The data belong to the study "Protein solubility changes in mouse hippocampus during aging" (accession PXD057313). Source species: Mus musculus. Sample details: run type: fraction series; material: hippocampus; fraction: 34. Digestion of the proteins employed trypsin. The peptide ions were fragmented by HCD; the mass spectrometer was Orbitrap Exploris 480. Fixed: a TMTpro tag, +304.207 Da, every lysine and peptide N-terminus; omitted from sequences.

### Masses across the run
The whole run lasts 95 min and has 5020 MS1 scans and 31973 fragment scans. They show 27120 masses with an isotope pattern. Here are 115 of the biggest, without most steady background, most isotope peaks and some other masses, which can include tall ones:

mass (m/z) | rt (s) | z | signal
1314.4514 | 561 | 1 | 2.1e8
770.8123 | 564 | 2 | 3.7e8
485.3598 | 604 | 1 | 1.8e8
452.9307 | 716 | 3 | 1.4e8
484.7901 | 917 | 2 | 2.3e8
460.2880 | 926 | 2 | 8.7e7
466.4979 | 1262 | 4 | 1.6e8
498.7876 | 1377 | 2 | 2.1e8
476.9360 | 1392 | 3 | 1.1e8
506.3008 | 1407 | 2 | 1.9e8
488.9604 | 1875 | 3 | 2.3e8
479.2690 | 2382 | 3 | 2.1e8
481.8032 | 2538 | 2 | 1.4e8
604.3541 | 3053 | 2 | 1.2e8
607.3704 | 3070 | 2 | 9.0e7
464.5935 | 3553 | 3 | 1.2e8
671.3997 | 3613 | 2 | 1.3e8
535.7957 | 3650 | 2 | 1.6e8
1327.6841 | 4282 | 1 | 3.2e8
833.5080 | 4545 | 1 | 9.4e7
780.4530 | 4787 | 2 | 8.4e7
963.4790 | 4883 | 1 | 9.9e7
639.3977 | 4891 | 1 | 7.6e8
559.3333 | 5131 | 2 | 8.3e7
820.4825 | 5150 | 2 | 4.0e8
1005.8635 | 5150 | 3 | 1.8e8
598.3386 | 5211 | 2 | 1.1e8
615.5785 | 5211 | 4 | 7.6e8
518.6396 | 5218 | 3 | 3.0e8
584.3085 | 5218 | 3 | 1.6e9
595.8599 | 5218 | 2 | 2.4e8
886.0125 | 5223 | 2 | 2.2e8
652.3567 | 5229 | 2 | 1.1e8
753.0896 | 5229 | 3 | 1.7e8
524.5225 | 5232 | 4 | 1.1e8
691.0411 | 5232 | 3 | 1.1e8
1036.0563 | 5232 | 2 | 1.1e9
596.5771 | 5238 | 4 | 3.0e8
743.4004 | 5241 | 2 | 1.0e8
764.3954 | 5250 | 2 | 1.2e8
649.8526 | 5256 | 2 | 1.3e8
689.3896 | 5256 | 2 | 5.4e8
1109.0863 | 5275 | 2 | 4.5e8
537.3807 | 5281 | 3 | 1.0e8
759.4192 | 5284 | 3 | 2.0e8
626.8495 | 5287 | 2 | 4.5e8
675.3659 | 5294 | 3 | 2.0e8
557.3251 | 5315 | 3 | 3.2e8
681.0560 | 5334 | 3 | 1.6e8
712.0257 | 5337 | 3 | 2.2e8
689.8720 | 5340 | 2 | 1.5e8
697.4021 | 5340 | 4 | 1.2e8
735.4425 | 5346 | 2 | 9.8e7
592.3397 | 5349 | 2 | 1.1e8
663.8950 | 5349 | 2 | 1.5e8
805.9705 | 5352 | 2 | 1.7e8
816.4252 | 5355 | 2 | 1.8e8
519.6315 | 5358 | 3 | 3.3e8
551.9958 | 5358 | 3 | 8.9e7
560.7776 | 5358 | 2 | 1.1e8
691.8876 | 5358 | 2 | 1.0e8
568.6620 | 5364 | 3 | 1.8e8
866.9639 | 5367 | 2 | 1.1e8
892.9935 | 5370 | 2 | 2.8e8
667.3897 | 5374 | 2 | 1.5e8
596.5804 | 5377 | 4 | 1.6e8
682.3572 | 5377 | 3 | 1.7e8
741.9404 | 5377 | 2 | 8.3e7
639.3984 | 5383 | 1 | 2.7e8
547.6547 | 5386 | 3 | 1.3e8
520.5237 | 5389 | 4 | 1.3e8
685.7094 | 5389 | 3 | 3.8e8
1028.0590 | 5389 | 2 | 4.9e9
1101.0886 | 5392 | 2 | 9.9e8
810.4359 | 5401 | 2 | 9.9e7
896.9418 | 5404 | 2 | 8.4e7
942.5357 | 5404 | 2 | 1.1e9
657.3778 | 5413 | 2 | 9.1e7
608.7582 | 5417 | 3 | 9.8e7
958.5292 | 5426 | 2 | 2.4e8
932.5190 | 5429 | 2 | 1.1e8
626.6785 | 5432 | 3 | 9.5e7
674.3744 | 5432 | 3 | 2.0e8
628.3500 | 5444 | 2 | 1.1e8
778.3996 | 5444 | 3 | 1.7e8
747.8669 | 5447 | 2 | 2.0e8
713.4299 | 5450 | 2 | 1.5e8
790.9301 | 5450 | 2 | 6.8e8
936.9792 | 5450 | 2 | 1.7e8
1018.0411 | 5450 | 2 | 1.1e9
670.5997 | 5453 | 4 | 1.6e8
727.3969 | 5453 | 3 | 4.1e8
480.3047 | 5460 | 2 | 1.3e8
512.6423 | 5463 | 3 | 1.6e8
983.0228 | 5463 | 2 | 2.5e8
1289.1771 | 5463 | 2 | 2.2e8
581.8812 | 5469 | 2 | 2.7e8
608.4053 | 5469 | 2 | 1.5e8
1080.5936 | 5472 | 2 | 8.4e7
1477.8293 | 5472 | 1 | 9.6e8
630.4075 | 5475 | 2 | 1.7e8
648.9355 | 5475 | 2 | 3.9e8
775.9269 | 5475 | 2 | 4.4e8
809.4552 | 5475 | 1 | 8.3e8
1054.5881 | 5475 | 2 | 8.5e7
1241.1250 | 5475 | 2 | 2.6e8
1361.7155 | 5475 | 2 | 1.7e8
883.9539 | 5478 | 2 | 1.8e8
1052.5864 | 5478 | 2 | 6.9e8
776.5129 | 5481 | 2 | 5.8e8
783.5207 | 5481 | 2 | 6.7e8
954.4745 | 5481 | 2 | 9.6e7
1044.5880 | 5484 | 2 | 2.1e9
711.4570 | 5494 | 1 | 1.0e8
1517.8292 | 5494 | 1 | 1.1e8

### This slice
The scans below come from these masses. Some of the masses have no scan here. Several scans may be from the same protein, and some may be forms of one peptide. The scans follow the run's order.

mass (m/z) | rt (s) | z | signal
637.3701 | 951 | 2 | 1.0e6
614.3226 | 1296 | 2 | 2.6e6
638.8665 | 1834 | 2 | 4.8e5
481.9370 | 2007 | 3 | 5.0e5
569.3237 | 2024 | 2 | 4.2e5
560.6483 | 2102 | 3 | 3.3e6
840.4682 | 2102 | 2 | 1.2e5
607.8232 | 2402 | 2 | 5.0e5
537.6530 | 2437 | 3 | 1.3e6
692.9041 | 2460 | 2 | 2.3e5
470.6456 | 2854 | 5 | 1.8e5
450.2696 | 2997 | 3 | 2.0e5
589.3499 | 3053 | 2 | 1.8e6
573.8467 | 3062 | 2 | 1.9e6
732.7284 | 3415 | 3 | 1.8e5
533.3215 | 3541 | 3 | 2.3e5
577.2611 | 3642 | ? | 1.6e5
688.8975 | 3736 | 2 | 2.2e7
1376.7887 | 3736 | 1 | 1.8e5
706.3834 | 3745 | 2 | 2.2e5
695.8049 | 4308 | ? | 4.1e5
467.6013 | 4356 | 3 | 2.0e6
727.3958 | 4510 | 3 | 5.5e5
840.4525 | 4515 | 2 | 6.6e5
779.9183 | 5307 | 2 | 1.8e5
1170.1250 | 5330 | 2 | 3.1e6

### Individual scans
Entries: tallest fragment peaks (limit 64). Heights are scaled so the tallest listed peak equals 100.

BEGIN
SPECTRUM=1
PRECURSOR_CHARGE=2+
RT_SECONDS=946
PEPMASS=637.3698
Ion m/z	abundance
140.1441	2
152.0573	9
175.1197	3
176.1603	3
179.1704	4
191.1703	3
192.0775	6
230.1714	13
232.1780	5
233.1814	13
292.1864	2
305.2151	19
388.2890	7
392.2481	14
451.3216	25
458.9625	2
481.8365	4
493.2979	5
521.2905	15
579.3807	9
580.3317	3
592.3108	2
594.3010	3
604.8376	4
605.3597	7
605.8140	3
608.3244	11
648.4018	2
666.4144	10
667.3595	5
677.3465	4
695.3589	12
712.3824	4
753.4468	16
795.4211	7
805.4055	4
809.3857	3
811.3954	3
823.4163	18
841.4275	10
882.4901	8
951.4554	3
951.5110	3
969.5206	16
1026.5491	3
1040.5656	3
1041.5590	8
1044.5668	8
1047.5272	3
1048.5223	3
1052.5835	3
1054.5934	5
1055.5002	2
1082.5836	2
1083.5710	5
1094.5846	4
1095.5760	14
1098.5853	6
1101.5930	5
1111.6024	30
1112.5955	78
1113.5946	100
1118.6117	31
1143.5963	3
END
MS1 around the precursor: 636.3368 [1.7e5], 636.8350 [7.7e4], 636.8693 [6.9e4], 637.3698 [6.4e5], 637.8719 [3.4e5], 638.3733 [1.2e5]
Best candidate: SDTSAGK, 80%
What each peak is: {"y1 +K": 451.3216, "y3 +AG": 579.3807, "y4 +S": 666.4144, "y6 +DT": 882.4901, "b1 +S": 392.2481, "b3 +DT": 608.3244, "b4 +S": 695.3589, "b6 +AG": 823.4163, "y4-H2O": 648.4018, "b4-H2O": 677.3465, "b6-H2O": 805.4055, "a3": 580.3317, "a4": 667.3595, "a6": 795.4211, "intact tag": 305.2151}

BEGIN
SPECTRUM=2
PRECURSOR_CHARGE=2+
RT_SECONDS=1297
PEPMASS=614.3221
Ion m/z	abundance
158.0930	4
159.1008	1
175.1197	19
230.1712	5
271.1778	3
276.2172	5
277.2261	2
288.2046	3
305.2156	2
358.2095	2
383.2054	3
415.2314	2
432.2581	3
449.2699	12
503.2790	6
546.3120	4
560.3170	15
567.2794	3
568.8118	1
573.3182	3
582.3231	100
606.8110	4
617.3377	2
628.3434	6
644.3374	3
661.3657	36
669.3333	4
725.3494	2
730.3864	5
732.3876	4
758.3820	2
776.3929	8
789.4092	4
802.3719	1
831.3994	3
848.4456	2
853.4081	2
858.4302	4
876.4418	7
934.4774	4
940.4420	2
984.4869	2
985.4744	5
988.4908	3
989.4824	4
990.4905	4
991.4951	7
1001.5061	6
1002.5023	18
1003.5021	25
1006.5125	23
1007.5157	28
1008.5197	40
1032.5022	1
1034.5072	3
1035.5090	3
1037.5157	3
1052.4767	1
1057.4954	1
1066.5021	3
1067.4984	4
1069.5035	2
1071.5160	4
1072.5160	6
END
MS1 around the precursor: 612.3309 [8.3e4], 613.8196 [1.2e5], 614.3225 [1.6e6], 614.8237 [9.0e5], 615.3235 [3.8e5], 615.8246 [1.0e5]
Best candidate: M[Oxidation]DTGAGSIR, 99%
What each peak is: {"y1 +R": 175.1197, "y2 +I": 288.2046, "y4 +GS": 432.2581, "y6 +GA": 560.3170, "y7 +T": 661.3657, "y8 +D": 776.3929, "b2 +M[Oxidation]D": 567.2794, "b4 +TG": 725.3494, "b6 +AG": 853.4081, "b7 +S": 940.4420, "y1-NH3": 158.0930, "y2-NH3": 271.1778, "y3-NH3": 358.2095, "y4-NH3": 415.2314, "y7-NH3": 644.3374, "y8-H2O": 758.3820, "b2-CH4SO": 503.2790, "b5-CH4SO": 732.3876, "b6-CH4SO": 789.4092, "b7-CH4SO": 876.4418, "b8-H2O": 1035.5090, "precursor-CH4SO++": 582.3231, "intact tag": 305.2156}

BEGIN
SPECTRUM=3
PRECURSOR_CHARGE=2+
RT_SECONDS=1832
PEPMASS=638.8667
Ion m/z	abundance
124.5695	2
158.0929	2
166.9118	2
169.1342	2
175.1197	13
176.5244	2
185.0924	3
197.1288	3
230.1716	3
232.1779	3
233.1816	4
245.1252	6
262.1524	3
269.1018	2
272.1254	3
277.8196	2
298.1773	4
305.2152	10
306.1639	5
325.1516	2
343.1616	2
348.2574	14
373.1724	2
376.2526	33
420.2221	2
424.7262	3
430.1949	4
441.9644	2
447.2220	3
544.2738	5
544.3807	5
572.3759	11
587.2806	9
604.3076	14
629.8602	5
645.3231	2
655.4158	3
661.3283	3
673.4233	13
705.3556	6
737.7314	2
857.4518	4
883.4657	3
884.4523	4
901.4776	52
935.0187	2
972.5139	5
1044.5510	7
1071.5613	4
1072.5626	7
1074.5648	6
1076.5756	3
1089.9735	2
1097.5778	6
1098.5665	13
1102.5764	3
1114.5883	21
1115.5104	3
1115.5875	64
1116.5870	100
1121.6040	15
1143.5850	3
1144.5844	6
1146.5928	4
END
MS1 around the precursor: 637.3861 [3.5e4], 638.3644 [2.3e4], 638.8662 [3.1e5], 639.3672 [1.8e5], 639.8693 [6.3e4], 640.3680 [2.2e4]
Best candidate: APVTPSSASR, 99%
What each peak is: {"y1 +R": 175.1197, "y2 +S": 262.1524, "y4 +SA": 420.2221, "y6 +PS": 604.3076, "y7 +T": 705.3556, "y9 +PV": 901.4776, "b1 +A": 376.2526, "b3 +PV": 572.3759, "b4 +T": 673.4233, "y1-NH3": 158.0929, "y2-NH3": 245.1252, "y6-NH3": 587.2806, "y9-H2O": 883.4657, "y9-NH3": 884.4523, "b4-H2O": 655.4158, "a1": 348.2574, "a3": 544.3807, "precursor-H2O++": 629.8602, "internal PSS": 272.1254, "internal PVT": 298.1773, "internal PSSA": 343.1616, "internal TPSS": 373.1724, "internal PSSAS": 430.1949, "intact tag": 305.2152}

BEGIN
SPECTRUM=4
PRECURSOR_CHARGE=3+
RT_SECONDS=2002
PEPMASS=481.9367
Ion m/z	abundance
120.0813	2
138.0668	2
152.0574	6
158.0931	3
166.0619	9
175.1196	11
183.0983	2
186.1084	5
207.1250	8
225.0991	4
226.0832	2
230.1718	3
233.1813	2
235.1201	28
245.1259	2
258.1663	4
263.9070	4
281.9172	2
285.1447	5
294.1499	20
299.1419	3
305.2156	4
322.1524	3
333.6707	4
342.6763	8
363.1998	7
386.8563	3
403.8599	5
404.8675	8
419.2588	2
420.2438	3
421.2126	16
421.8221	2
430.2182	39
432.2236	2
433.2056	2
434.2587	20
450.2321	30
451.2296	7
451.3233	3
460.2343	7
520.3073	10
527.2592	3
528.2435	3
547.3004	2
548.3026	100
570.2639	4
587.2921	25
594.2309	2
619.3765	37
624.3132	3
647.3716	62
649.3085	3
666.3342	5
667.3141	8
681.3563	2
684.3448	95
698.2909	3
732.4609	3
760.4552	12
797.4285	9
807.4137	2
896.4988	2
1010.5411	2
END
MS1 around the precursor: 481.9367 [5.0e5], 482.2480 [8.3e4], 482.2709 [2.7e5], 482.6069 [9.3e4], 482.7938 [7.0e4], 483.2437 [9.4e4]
Best candidate: ENVLPHSTSR, 99%
What each peak is: {"y1 +R": 175.1196, "y3 +TS": 363.1998, "y4 +S": 450.2321, "y5 +H": 587.2921, "y5++": 294.1499, "y6 +P": 684.3448, "y6++": 342.6763, "y7 +L": 797.4285, "y8 +V": 896.4988, "y9 +N": 1010.5411, "b1 +E": 434.2587, "b2 +N": 548.3026, "b3 +V": 647.3716, "b4 +L": 760.4552, "y1-NH3": 158.0931, "y2-NH3": 245.1259, "y4-H2O": 432.2236, "y4-NH3": 433.2056, "y5-NH3": 570.2639, "y5-H2O++": 285.1447, "y6-H2O": 666.3342, "y6-NH3": 667.3141, "y6-H2O++": 333.6707, "a2": 520.3073, "a3": 619.3765, "a4": 732.4609, "internal PH-CO": 207.1250, "internal HS": 225.0991, "internal PH": 235.1201, "internal PHS": 322.1524, "intact tag": 305.2156}

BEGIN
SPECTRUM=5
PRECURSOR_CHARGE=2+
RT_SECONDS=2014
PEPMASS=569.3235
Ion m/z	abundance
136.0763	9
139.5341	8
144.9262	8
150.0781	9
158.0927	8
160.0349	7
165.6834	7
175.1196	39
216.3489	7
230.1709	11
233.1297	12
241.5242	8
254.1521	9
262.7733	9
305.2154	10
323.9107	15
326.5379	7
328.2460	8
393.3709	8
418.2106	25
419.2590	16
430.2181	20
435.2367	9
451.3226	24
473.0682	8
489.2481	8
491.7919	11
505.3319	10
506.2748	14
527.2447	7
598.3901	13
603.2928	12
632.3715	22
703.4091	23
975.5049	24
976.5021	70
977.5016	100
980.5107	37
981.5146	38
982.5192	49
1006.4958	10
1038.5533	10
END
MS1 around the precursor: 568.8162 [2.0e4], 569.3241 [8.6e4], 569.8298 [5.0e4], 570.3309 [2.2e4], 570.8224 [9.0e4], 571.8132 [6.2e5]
Best candidate: NVNAPYR, 90%
What each peak is: {"y1 +R": 175.1196, "y3 +PY": 435.2367, "y4 +A": 506.2748, "b1 +N": 419.2590, "b3 +VN": 632.3715, "b4 +A": 703.4091, "y1-NH3": 158.0927, "y3-NH3": 418.2106, "y4-NH3": 489.2481, "y5-NH3": 603.2928, "imm. Y": 136.0763, "intact tag": 305.2154}

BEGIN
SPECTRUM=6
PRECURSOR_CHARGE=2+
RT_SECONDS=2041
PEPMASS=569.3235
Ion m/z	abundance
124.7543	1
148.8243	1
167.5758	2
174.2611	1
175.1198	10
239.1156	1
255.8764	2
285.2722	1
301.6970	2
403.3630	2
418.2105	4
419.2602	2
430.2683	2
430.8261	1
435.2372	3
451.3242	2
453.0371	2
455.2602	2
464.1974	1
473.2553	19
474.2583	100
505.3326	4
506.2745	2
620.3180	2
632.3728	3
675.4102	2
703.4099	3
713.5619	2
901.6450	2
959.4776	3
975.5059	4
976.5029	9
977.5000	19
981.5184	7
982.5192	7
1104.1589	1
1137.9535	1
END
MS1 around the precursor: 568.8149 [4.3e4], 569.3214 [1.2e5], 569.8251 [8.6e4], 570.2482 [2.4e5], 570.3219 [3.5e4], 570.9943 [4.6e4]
The same precursor as scan 5 and at about the same time. Shared peaks include scan 5's b1, b3, b4, y1, y3 and y4.
Best candidate: NVNAPYR, 90%
What each peak is: {"y1 +R": 175.1198, "y3 +PY": 435.2372, "y4 +A": 506.2745, "y5 +N": 620.3180, "b1 +N": 419.2602, "b3 +VN": 632.3728, "b4 +A": 703.4099, "y3-NH3": 418.2105, "a4": 675.4102}

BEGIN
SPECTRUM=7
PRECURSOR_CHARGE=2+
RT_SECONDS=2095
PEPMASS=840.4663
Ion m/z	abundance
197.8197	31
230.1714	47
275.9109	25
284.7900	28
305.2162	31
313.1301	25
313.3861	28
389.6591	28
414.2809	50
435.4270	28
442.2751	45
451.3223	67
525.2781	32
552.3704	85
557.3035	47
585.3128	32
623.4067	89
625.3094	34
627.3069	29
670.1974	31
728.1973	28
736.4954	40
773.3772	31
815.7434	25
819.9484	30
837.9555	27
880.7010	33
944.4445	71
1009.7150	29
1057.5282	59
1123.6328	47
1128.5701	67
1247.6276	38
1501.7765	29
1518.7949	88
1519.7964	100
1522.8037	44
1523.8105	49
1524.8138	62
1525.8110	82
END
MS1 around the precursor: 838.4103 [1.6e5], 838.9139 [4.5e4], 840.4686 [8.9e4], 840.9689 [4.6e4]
Best candidate: HDSEGNLATK, 99%
What each peak is: {"y1 +K": 451.3223, "y2 +T": 552.3704, "y3 +A": 623.4067, "y4 +L": 736.4954, "y8": 1123.6328, "b1 +H": 442.2751, "b2 +D": 557.3035, "b4 +SE": 773.3772, "b6 +GN": 944.4445, "b7 +L": 1057.5282, "b8 +A": 1128.5701, "a1": 414.2809, "intact tag": 305.2162}

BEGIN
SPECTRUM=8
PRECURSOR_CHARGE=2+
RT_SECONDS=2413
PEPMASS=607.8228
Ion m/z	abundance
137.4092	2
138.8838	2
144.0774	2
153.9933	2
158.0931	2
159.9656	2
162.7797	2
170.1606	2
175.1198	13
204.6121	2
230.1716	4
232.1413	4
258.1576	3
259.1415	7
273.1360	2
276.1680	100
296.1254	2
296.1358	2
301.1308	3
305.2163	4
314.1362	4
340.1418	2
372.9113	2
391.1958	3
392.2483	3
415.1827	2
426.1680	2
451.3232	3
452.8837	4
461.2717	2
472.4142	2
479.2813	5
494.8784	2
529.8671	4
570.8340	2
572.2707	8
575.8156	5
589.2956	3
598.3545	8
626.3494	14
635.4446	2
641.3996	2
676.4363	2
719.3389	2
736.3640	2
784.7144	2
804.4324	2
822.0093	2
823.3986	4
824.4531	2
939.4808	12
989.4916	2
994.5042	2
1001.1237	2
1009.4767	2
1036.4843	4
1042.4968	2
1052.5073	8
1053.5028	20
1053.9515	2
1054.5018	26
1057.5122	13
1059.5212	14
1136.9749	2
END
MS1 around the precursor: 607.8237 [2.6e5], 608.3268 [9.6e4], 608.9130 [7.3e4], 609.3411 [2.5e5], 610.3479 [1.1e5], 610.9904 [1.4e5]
Best candidate: SSFPTDTR, 99%
What each peak is: {"y1 +R": 175.1198, "y2 +T": 276.1680, "y3 +D": 391.1958, "y5 +PT": 589.2956, "y6 +F": 736.3640, "y7 +S": 823.3986, "b1 +S": 392.2483, "b2 +S": 479.2813, "b3 +F": 626.3494, "b5 +PT": 824.4531, "b6 +D": 939.4808, "y1-NH3": 158.0931, "y2-H2O": 258.1576, "y2-NH3": 259.1415, "y5-NH3": 572.2707, "y6-NH3": 719.3389, "b2-H2O": 461.2717, "a3": 598.3545, "internal PTD-H2O": 296.1254, "internal PTD": 314.1362, "internal PTDT": 415.1827, "intact tag": 305.2163}

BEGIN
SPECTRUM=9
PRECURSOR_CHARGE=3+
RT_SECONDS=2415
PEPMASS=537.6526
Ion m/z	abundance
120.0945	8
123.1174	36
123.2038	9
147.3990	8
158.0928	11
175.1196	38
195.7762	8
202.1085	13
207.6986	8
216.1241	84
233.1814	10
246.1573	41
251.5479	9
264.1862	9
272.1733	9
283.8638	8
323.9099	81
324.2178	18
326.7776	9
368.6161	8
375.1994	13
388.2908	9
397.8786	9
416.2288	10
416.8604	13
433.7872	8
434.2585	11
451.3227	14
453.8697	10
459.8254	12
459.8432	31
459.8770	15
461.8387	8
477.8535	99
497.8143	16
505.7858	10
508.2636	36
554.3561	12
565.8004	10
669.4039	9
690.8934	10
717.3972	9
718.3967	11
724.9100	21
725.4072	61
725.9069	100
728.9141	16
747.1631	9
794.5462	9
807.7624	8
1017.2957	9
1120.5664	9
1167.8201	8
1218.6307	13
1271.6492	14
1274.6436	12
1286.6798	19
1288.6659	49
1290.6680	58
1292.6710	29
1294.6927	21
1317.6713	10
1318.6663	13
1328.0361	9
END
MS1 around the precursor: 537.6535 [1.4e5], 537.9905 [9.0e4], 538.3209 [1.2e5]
Best candidate: EKQLEEAR, 90%
What each peak is: {"y1 +R": 175.1196, "y2 +A": 246.1573, "y3 +E": 375.1994, "b1 +E": 434.2585, "b2++ +K": 433.7872, "b3++ +Q": 497.8143, "b4++ +L": 554.3561, "y1-NH3": 158.0928}

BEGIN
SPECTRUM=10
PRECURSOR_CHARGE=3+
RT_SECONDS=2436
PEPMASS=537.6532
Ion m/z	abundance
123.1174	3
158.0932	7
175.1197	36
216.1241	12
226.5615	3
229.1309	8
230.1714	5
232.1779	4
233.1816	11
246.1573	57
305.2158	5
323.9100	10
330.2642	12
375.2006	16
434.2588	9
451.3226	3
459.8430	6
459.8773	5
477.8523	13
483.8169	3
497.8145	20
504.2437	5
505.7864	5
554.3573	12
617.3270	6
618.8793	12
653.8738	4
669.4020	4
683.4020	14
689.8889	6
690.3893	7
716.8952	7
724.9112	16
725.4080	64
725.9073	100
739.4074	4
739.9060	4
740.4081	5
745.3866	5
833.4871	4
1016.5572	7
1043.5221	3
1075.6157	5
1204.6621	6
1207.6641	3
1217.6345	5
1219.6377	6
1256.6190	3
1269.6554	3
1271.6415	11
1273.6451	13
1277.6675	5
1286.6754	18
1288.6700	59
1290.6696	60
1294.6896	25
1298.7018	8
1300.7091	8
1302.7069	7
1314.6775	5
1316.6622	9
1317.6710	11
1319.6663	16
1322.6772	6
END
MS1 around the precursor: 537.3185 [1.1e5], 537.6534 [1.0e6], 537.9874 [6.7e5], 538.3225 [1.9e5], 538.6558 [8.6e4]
The same precursor as scan 9 and at about the same time. Recurring here: scan 9's b1, b3++, b4++, y1, y2 and y3.
Best candidate: EKQLEEAR, 99%
What each peak is: {"y1 +R": 175.1197, "y2 +A": 246.1573, "y3 +E": 375.2006, "y4 +E": 504.2437, "y5 +L": 617.3270, "y6 +Q": 745.3866, "b1 +E": 434.2588, "b3++ +KQ": 497.8145, "b4++ +L": 554.3573, "b5++ +E": 618.8793, "b6++ +E": 683.4020, "y1-NH3": 158.0932, "y2-NH3": 229.1309, "intact tag": 305.2158}

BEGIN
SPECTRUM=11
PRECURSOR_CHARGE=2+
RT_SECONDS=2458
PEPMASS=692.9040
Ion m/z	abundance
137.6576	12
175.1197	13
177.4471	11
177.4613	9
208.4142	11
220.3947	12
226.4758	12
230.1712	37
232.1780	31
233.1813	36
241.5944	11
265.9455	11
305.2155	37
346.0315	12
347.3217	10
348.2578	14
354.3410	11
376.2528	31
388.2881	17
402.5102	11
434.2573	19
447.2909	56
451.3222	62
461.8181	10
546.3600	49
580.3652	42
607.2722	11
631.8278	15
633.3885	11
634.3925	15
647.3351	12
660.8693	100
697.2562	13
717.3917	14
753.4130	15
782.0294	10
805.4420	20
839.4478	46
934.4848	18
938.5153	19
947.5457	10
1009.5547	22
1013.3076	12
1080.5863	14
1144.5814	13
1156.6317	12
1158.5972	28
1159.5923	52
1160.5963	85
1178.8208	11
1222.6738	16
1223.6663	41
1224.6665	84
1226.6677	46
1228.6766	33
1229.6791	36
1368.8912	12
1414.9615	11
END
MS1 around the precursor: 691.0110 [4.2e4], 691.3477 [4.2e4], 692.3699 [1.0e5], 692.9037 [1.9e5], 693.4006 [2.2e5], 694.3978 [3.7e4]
Best candidate: AAVSGDEK, 99%
What each peak is: {"y1 +K": 451.3222, "y2 +E": 580.3652, "y5 +SGD": 839.4478, "y6 +V": 938.5153, "y7 +A": 1009.5547, "b1 +A": 376.2528, "b2 +A": 447.2909, "b3 +V": 546.3600, "b4 +S": 633.3885, "b6 +GD": 805.4420, "b7 +E": 934.4848, "a1": 348.2578, "intact tag": 305.2155}

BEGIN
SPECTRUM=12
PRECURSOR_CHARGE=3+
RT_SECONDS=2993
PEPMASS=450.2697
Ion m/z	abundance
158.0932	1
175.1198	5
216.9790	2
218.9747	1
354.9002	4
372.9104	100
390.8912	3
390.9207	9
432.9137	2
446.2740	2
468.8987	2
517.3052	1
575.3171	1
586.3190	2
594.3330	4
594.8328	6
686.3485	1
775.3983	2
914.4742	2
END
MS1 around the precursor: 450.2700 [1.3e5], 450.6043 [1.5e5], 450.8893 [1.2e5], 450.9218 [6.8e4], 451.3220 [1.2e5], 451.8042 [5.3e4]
Best candidate: LRAEEASLR, 90%
What each peak is: {"y1 +R": 175.1198, "y4 +ASL": 446.2740, "y5 +E": 575.3171, "y7 +AE": 775.3983, "y1-NH3": 158.0932, "y6-H2O": 686.3485, "y8-NH3": 914.4742}

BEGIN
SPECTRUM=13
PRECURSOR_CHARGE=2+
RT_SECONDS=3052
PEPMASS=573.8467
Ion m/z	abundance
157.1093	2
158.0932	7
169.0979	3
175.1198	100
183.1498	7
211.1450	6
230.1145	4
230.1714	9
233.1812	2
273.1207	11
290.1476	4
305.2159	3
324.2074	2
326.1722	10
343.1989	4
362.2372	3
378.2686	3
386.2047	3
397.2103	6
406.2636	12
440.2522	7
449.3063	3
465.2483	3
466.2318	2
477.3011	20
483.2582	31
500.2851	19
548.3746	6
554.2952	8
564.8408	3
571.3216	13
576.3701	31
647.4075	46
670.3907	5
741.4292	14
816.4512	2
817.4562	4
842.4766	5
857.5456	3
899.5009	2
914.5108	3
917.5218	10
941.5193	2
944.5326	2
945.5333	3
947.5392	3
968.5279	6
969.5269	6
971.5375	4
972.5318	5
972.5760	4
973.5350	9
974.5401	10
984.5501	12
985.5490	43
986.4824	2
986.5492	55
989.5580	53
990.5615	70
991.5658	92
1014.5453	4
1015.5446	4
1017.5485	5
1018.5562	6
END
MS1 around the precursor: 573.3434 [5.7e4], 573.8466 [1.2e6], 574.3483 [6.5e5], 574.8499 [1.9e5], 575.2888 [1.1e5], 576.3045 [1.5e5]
Best candidate: TAVAPLDR, 99%
What each peak is: {"y1 +R": 175.1198, "y2 +D": 290.1476, "y4 +PL": 500.2851, "y5 +A": 571.3216, "y6 +V": 670.3907, "y7 +A": 741.4292, "b1 +T": 406.2636, "b2 +A": 477.3011, "b3 +V": 576.3701, "b4 +A": 647.4075, "b6 +PL": 857.5456, "b7 +D": 972.5760, "y1-H2O": 157.1093, "y1-NH3": 158.0932, "y2-NH3": 273.1207, "y3-NH3": 386.2047, "y4-NH3": 483.2582, "y5-NH3": 554.2952, "a1": 378.2686, "a2": 449.3063, "a3": 548.3746, "precursor-H2O++": 564.8408, "internal AP": 169.0979, "internal PL-CO": 183.1498, "internal PL": 211.1450, "internal PLD": 326.1722, "internal APLD": 397.2103, "intact tag": 305.2159}

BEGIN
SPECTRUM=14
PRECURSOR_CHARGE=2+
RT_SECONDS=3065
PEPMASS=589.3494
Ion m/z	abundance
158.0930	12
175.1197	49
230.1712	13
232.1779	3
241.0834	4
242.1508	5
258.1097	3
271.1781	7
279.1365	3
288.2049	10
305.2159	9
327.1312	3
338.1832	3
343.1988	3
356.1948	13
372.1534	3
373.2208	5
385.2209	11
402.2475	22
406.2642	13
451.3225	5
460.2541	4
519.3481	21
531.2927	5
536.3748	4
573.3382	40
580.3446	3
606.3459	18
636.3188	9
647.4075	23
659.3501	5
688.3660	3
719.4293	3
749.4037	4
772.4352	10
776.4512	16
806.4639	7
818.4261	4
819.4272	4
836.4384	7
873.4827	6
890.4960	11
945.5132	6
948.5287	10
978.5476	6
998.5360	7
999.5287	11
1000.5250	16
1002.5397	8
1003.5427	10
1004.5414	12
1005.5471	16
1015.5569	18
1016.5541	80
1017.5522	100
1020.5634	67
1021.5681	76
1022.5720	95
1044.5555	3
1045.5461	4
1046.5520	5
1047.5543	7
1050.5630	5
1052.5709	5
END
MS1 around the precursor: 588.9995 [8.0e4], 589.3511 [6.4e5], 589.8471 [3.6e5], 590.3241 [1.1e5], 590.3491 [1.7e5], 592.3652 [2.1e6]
Best candidate: TLQENLR, 99%
What each peak is: {"y1 +R": 175.1197, "y2 +L": 288.2049, "y3 +N": 402.2475, "y4 +E": 531.2927, "y5 +Q": 659.3501, "y6 +L": 772.4352, "b1 +T": 406.2642, "b2 +L": 519.3481, "b3 +Q": 647.4075, "b4 +E": 776.4512, "b5 +N": 890.4960, "y1-NH3": 158.0930, "y2-NH3": 271.1781, "y3-NH3": 385.2209, "precursor-H2O++": 580.3446, "internal QEN": 372.1534, "intact tag": 305.2159}

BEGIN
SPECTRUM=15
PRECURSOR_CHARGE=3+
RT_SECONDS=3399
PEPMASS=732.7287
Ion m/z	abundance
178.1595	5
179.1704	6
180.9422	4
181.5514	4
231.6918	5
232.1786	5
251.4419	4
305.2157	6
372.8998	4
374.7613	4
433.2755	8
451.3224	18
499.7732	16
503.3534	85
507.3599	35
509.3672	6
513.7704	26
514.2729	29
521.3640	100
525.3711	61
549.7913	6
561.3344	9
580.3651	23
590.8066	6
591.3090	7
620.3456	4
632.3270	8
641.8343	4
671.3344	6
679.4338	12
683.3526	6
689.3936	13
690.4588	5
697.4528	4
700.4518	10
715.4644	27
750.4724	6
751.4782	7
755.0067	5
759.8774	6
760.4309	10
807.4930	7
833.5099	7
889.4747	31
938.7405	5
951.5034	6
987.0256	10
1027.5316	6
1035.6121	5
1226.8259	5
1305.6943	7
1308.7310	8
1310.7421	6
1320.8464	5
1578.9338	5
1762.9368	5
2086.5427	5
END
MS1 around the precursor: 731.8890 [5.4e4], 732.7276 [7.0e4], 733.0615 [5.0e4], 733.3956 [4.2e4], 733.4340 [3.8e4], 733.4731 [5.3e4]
Best candidate: QQQAEHATTM[Oxidation]AVEK, 99%
What each peak is: {"y1 +K": 451.3224, "y2 +E": 580.3651, "y3 +V": 679.4338, "y4 +A": 750.4724, "b1 +Q": 433.2755, "b2 +Q": 561.3344, "b3 +Q": 689.3936, "b4 +A": 760.4309, "b5 +E": 889.4747, "b6++ +H": 513.7704, "y5-CH4SO": 833.5099, "y7-CH4SO": 1035.6121, "b8-H2O++": 590.8066, "intact tag": 305.2157, "b6++ M+1": 514.2729, "b8-H2O++ M+1": 591.3090}

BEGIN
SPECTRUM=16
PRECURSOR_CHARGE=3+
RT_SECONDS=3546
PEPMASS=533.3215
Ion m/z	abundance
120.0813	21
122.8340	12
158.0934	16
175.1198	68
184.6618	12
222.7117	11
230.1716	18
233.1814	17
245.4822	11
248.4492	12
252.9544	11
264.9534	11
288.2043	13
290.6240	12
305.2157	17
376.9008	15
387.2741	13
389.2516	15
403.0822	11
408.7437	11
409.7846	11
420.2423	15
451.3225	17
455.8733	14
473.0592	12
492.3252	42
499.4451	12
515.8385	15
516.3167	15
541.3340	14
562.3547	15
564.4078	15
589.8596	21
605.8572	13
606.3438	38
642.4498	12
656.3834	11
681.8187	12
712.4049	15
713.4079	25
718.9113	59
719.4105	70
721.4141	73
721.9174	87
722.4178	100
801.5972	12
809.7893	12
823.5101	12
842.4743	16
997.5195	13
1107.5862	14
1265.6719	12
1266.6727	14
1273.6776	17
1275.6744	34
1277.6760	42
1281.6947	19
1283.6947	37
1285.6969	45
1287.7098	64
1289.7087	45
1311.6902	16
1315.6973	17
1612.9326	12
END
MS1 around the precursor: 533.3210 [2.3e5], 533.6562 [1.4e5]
Best candidate: DTKEEVLR, 90%
What each peak is: {"y1 +R": 175.1198, "y2 +L": 288.2043, "y3 +V": 387.2741, "y4 +E": 516.3167, "y7++ +TKE": 589.8596, "b1 +D": 420.2423, "b5++": 606.3438, "y1-NH3": 158.0934, "intact tag": 305.2157}

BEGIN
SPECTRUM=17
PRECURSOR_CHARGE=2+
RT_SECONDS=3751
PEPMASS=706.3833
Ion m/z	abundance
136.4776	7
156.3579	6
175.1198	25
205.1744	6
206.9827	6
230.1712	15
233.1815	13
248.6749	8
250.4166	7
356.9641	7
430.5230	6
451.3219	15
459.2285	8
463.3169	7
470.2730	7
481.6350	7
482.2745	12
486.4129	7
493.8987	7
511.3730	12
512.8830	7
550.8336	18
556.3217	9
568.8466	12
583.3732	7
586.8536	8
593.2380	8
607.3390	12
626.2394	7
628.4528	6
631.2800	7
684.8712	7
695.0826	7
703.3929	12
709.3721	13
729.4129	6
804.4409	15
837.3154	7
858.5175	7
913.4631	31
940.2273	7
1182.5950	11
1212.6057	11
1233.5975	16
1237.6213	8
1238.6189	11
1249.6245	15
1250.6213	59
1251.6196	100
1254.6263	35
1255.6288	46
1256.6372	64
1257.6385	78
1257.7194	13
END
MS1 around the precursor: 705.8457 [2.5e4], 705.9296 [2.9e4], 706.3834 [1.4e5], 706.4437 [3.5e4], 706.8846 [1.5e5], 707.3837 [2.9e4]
Best candidate: SSETFGPAGVR, 90%
What each peak is: {"y1 +R": 175.1198, "y6": 556.3217, "y7 +F": 703.3929, "y8 +T": 804.4409, "b4": 709.3721, "b6 +FG": 913.4631, "y5-NH3": 482.2745}

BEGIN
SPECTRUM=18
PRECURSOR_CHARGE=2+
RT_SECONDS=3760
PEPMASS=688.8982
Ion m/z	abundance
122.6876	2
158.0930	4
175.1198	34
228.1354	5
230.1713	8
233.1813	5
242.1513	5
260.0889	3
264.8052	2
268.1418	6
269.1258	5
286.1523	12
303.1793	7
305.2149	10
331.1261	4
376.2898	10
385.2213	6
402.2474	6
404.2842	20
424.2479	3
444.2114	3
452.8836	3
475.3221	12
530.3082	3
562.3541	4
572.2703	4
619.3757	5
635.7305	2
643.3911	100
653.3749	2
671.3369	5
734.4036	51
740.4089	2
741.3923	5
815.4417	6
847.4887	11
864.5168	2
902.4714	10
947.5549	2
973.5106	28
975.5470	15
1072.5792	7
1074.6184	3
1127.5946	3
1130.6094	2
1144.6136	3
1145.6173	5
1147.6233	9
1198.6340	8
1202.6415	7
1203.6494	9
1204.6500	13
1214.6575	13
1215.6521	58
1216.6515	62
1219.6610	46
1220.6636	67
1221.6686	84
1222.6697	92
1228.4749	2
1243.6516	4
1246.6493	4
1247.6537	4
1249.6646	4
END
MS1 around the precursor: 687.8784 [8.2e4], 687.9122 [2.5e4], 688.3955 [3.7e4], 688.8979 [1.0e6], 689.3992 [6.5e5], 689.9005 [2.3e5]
Best candidate: VASGDLQVQR, 99%
What each peak is: {"y1 +R": 175.1198, "y2 +Q": 303.1793, "y3 +V": 402.2474, "y4 +Q": 530.3082, "y5 +L": 643.3911, "y7 +GD": 815.4417, "y8 +S": 902.4714, "y9 +A": 973.5106, "b1 +V": 404.2842, "b2 +A": 475.3221, "b3 +S": 562.3541, "b4 +G": 619.3757, "b5 +D": 734.4036, "b6 +L": 847.4887, "b7 +Q": 975.5470, "b8 +V": 1074.6184, "y1-NH3": 158.0930, "y2-NH3": 286.1523, "y3-NH3": 385.2213, "y6-H2O": 740.4089, "y6-NH3": 741.3923, "a1": 376.2898, "a7": 947.5549, "internal SGD": 260.0889, "internal ASGD": 331.1261, "intact tag": 305.2149}

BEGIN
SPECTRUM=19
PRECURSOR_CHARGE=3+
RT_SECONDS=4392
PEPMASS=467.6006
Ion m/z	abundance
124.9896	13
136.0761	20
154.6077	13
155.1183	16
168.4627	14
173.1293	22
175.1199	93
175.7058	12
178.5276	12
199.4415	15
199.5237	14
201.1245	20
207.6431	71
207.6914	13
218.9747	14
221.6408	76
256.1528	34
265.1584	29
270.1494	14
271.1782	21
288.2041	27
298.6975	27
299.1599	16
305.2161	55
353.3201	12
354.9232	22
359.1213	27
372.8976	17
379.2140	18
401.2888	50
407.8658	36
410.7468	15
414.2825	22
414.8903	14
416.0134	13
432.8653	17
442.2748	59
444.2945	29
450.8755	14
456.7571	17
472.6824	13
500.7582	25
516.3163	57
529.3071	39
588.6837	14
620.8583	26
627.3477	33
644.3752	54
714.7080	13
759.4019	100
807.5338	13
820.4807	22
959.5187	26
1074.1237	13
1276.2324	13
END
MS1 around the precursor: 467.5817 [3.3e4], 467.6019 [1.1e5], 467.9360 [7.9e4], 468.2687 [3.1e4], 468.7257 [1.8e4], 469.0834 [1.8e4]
Best candidate: HSLDQDLLR, 99%
What each peak is: {"y1 +R": 175.1199, "y2 +L": 288.2041, "y3 +L": 401.2888, "y4 +D": 516.3163, "y5 +Q": 644.3752, "y6 +D": 759.4019, "y8 +SL": 959.5187, "b1 +H": 442.2748, "b1++": 221.6408, "b2 +S": 529.3071, "b2++": 265.1584, "b4++ +LD": 379.2140, "b6++ +QD": 500.7582, "y2-NH3": 271.1782, "y5-NH3": 627.3477, "b2-H2O++": 256.1528, "a1": 414.2825, "internal SL-CO": 173.1293, "internal SL": 201.1245, "internal DQD": 359.1213, "intact tag": 305.2161}

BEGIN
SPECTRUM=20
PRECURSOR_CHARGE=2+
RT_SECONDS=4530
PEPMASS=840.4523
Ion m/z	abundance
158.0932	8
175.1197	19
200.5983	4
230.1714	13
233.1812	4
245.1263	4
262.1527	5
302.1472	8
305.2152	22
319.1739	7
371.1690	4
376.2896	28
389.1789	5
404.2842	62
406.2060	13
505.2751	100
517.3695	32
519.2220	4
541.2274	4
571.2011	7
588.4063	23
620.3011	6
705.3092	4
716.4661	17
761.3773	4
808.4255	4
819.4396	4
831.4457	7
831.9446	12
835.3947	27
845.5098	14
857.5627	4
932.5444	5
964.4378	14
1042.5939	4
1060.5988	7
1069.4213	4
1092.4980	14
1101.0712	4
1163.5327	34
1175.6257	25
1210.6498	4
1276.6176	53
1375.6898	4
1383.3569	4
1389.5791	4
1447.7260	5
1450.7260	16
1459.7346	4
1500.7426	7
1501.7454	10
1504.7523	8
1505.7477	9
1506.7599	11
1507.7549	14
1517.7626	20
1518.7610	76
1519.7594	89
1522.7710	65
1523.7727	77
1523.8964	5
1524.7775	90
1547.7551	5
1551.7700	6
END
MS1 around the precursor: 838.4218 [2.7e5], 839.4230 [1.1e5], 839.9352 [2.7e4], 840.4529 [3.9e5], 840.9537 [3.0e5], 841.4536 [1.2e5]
Best candidate: VLAQESQDVSGSR, 99%
What each peak is: {"y1 +R": 175.1197, "y2 +S": 262.1527, "y3 +G": 319.1739, "y4 +S": 406.2060, "y5 +V": 505.2751, "y6 +D": 620.3011, "y8 +SQ": 835.3947, "y9 +E": 964.4378, "y10 +Q": 1092.4980, "y11 +A": 1163.5327, "y12 +L": 1276.6176, "b1 +V": 404.2842, "b2 +L": 517.3695, "b3 +A": 588.4063, "b4 +Q": 716.4661, "b5 +E": 845.5098, "b6 +S": 932.5444, "b7 +Q": 1060.5988, "b8 +D": 1175.6257, "y1-NH3": 158.0932, "y2-NH3": 245.1263, "y3-NH3": 302.1472, "y4-NH3": 389.1789, "b7-H2O": 1042.5939, "a1": 376.2896, "precursor-H2O++": 831.4457, "precursor-NH3++": 831.9446, "intact tag": 305.2152}

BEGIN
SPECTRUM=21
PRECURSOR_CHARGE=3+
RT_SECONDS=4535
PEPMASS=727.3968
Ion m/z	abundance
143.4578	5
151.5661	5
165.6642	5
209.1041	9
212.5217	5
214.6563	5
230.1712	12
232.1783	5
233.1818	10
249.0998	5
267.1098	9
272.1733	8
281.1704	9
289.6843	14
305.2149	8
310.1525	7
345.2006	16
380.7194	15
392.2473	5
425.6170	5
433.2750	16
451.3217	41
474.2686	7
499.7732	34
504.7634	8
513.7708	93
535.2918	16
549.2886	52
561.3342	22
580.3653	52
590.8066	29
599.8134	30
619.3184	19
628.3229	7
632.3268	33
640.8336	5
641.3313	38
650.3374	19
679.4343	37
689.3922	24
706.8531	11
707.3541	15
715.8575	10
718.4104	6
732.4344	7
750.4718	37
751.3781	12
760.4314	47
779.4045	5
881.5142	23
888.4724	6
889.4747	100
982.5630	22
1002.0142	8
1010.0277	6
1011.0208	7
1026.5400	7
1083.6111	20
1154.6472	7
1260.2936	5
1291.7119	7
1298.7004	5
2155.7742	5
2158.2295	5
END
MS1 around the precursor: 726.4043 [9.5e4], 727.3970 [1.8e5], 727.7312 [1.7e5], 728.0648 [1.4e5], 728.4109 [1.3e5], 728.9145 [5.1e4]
Against scan 15, this peptide measures about 16.00 Da lighter. The peaks in common include scan 15's b3, b4, b5, b6++, y1, y2, y3 and y4.
Best candidate: QQQAEHATTMAVEK, 99%
What each peak is: {"y1 +K": 451.3217, "y2 +E": 580.3653, "y3 +V": 679.4343, "y4 +A": 750.4718, "y5 +M": 881.5142, "y6 +T": 982.5630, "y7 +T": 1083.6111, "y8 +A": 1154.6472, "y9 +H": 1291.7119, "b1 +Q": 433.2750, "b2 +Q": 561.3342, "b3 +Q": 689.3922, "b4 +A": 760.4314, "b5 +E": 889.4747, "b6 +H": 1026.5400, "b6++": 513.7708, "b7++ +A": 549.2886, "b8++ +T": 599.8134, "b9++ +T": 650.3374, "b10++ +M": 715.8575, "b11++ +A": 751.3781, "b6-H2O++": 504.7634, "b8-H2O++": 590.8066, "b9-H2O++": 641.3313, "b10-H2O++": 706.8531, "a4": 732.4344, "internal HA": 209.1041, "internal EH-H2O": 249.0998, "internal EH": 267.1098, "internal HAT": 310.1525, "intact tag": 305.2149, "b10-H2O++ M+1": 707.3541}

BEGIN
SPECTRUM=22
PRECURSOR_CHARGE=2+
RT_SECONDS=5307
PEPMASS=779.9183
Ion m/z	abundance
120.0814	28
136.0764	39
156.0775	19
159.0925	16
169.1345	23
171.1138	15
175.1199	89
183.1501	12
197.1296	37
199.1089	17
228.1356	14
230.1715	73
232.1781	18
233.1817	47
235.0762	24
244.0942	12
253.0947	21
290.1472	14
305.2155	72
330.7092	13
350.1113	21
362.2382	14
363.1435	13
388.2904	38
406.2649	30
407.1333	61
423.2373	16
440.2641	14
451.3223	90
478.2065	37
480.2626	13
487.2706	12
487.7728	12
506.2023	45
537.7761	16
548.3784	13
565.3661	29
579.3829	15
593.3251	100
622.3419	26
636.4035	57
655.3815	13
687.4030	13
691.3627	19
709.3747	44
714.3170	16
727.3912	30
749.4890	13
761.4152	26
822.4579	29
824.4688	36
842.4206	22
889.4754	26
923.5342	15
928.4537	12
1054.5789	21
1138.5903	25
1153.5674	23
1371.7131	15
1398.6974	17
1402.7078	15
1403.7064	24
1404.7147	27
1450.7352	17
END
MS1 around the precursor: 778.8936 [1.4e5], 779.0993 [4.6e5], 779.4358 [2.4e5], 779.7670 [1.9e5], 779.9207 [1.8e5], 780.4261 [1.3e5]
Best candidate: TPVDDWTPPAR, 99%
What each peak is: {"y1 +R": 175.1199, "y4 +PPA": 440.2641, "y6 +WT": 727.3912, "y7 +D": 842.4206, "y10 +PVD": 1153.5674, "b1 +T": 406.2649, "y4-NH3": 423.2373, "imm. W": 159.0925, "intact tag": 305.2155}

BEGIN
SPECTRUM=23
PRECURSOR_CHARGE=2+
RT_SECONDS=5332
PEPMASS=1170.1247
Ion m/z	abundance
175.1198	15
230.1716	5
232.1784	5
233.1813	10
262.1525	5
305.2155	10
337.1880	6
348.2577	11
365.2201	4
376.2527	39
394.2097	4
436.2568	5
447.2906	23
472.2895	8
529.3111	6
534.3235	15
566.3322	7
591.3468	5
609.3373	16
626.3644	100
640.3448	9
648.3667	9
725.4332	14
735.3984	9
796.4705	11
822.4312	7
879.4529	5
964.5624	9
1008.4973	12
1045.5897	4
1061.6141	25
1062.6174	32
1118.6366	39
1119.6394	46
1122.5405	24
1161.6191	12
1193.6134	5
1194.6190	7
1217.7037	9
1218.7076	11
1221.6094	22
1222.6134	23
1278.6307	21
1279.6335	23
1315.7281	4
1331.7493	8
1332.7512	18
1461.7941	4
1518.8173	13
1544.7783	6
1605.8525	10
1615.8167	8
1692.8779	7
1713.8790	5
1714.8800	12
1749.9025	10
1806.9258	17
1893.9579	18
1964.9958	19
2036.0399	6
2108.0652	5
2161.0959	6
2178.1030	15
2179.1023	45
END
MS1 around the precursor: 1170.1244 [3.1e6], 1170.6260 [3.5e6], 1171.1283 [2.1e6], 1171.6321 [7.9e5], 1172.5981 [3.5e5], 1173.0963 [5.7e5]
Best candidate: AASGGSSGENVGPPAAVPGPLSR, 99%
What each peak is: {"y1 +R": 175.1198, "y2 +S": 262.1525, "y4 +PL": 472.2895, "y5 +G": 529.3111, "y6 +P": 626.3644, "y7 +V": 725.4332, "y8 +A": 796.4705, "y10 +PA": 964.5624, "y11 +P": 1061.6141, "y12 +G": 1118.6366, "y13 +V": 1217.7037, "y14 +N": 1331.7493, "b1 +A": 376.2527, "b2 +A": 447.2906, "b3 +S": 534.3235, "b4 +G": 591.3468, "b5 +G": 648.3667, "b6 +S": 735.3984, "b7 +S": 822.4312, "b8 +G": 879.4529, "b9 +E": 1008.4973, "b10 +N": 1122.5405, "b11 +V": 1221.6094, "b12 +G": 1278.6307, "b17": 1713.8790, "b20 +PGP": 1964.9958, "y6-NH3": 609.3373, "a1": 348.2577, "a11": 1193.6134, "precursor-NH3++": 1161.6191, "internal PPAA": 337.1880, "internal PGPL": 365.2201, "internal PPAAV": 436.2568, "intact tag": 305.2155, "y11 M+1": 1062.6174, "y12 M+1": 1119.6394, "a11 M+1": 1194.6190, "y13 M+1": 1218.7076, "b11 M+1": 1222.6134, "b12 M+1": 1279.6335}

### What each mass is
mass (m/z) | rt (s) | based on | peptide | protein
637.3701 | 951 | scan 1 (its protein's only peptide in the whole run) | SDTSAGK (uncertain) | Zim1, if the peptide is right (rests on one peptide)
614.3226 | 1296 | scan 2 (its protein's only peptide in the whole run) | M[Oxidation]DTGAGSIR | Atp5if1 (rests on one peptide)
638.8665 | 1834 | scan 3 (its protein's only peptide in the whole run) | APVTPSSASR | Dip2c (rests on one peptide)
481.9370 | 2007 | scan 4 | ENVLPHSTSR | Hecw2
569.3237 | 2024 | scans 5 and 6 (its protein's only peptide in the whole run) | NVNAPYR | Trpc4 (rests on one peptide)
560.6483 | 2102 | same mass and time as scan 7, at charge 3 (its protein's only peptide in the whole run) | HDSEGNLATK | Rftn2 (rests on one peptide)
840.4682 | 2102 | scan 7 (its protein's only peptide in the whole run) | HDSEGNLATK | Rftn2 (rests on one peptide)
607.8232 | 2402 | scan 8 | SSFPTDTR | Hecw2
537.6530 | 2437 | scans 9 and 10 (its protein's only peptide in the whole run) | EKQLEEAR | Vti1a (or a close relative) (rests on one peptide)
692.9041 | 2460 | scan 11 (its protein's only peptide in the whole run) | AAVSGDEK | Ift140 (rests on one peptide)
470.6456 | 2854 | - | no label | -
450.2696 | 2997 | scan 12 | LRAEEASLR | Crocc
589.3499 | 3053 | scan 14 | TLQENLR | Rbsn (or a close relative)
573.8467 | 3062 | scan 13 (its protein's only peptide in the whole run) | TAVAPLDR | Slc25a42 (rests on one peptide)
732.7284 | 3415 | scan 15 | QQQAEHATTM[Oxidation]AVEK | Crocc
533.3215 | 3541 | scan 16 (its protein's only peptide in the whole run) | DTKEEVLR | Thumpd3 (rests on one peptide)
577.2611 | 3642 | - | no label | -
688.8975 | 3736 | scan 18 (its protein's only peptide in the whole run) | VASGDLQVQR | Igsf8 (rests on one peptide)
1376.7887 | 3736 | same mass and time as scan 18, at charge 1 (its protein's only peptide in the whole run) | VASGDLQVQR | Igsf8 (rests on one peptide)
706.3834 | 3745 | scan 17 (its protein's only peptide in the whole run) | SSETFGPAGVR | Bltp1 (rests on one peptide)
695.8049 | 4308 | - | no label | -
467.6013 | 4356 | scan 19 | HSLDQDLLR | Taok2 (or a close relative)
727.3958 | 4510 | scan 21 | QQQAEHATTMAVEK | Crocc
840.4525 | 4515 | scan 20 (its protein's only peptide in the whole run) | VLAQESQDVSGSR | Cdkn1b (rests on one peptide)
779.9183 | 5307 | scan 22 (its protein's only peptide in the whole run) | TPVDDWTPPAR | Trim25 (rests on one peptide)
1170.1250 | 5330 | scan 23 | AASGGSSGENVGPPAAVPGPLSR | Taok2 (or a close relative)

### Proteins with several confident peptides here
- Scans 4 and 8: 2 peptides of E3 ubiquitin-protein ligase HECW2 (Hecw2, Q6I6G8). These scans cover residues 448-455 and 907-916 of its 1578 residues.
- Scans 12, 15 and 21: 2 peptides of Rootletin (Crocc, Q8CJ40). These scans cover residues 728-736 and 774-787 of its 2009 residues.
- Scans 19 and 23: 2 peptides of Isoform 2 of Serine/threonine-protein kinase TAO2 (Taok2, Q6ZQ29-2). These scans cover residues 662-670 and 1016-1038 of its 1055 residues. Each could also come from a close relative.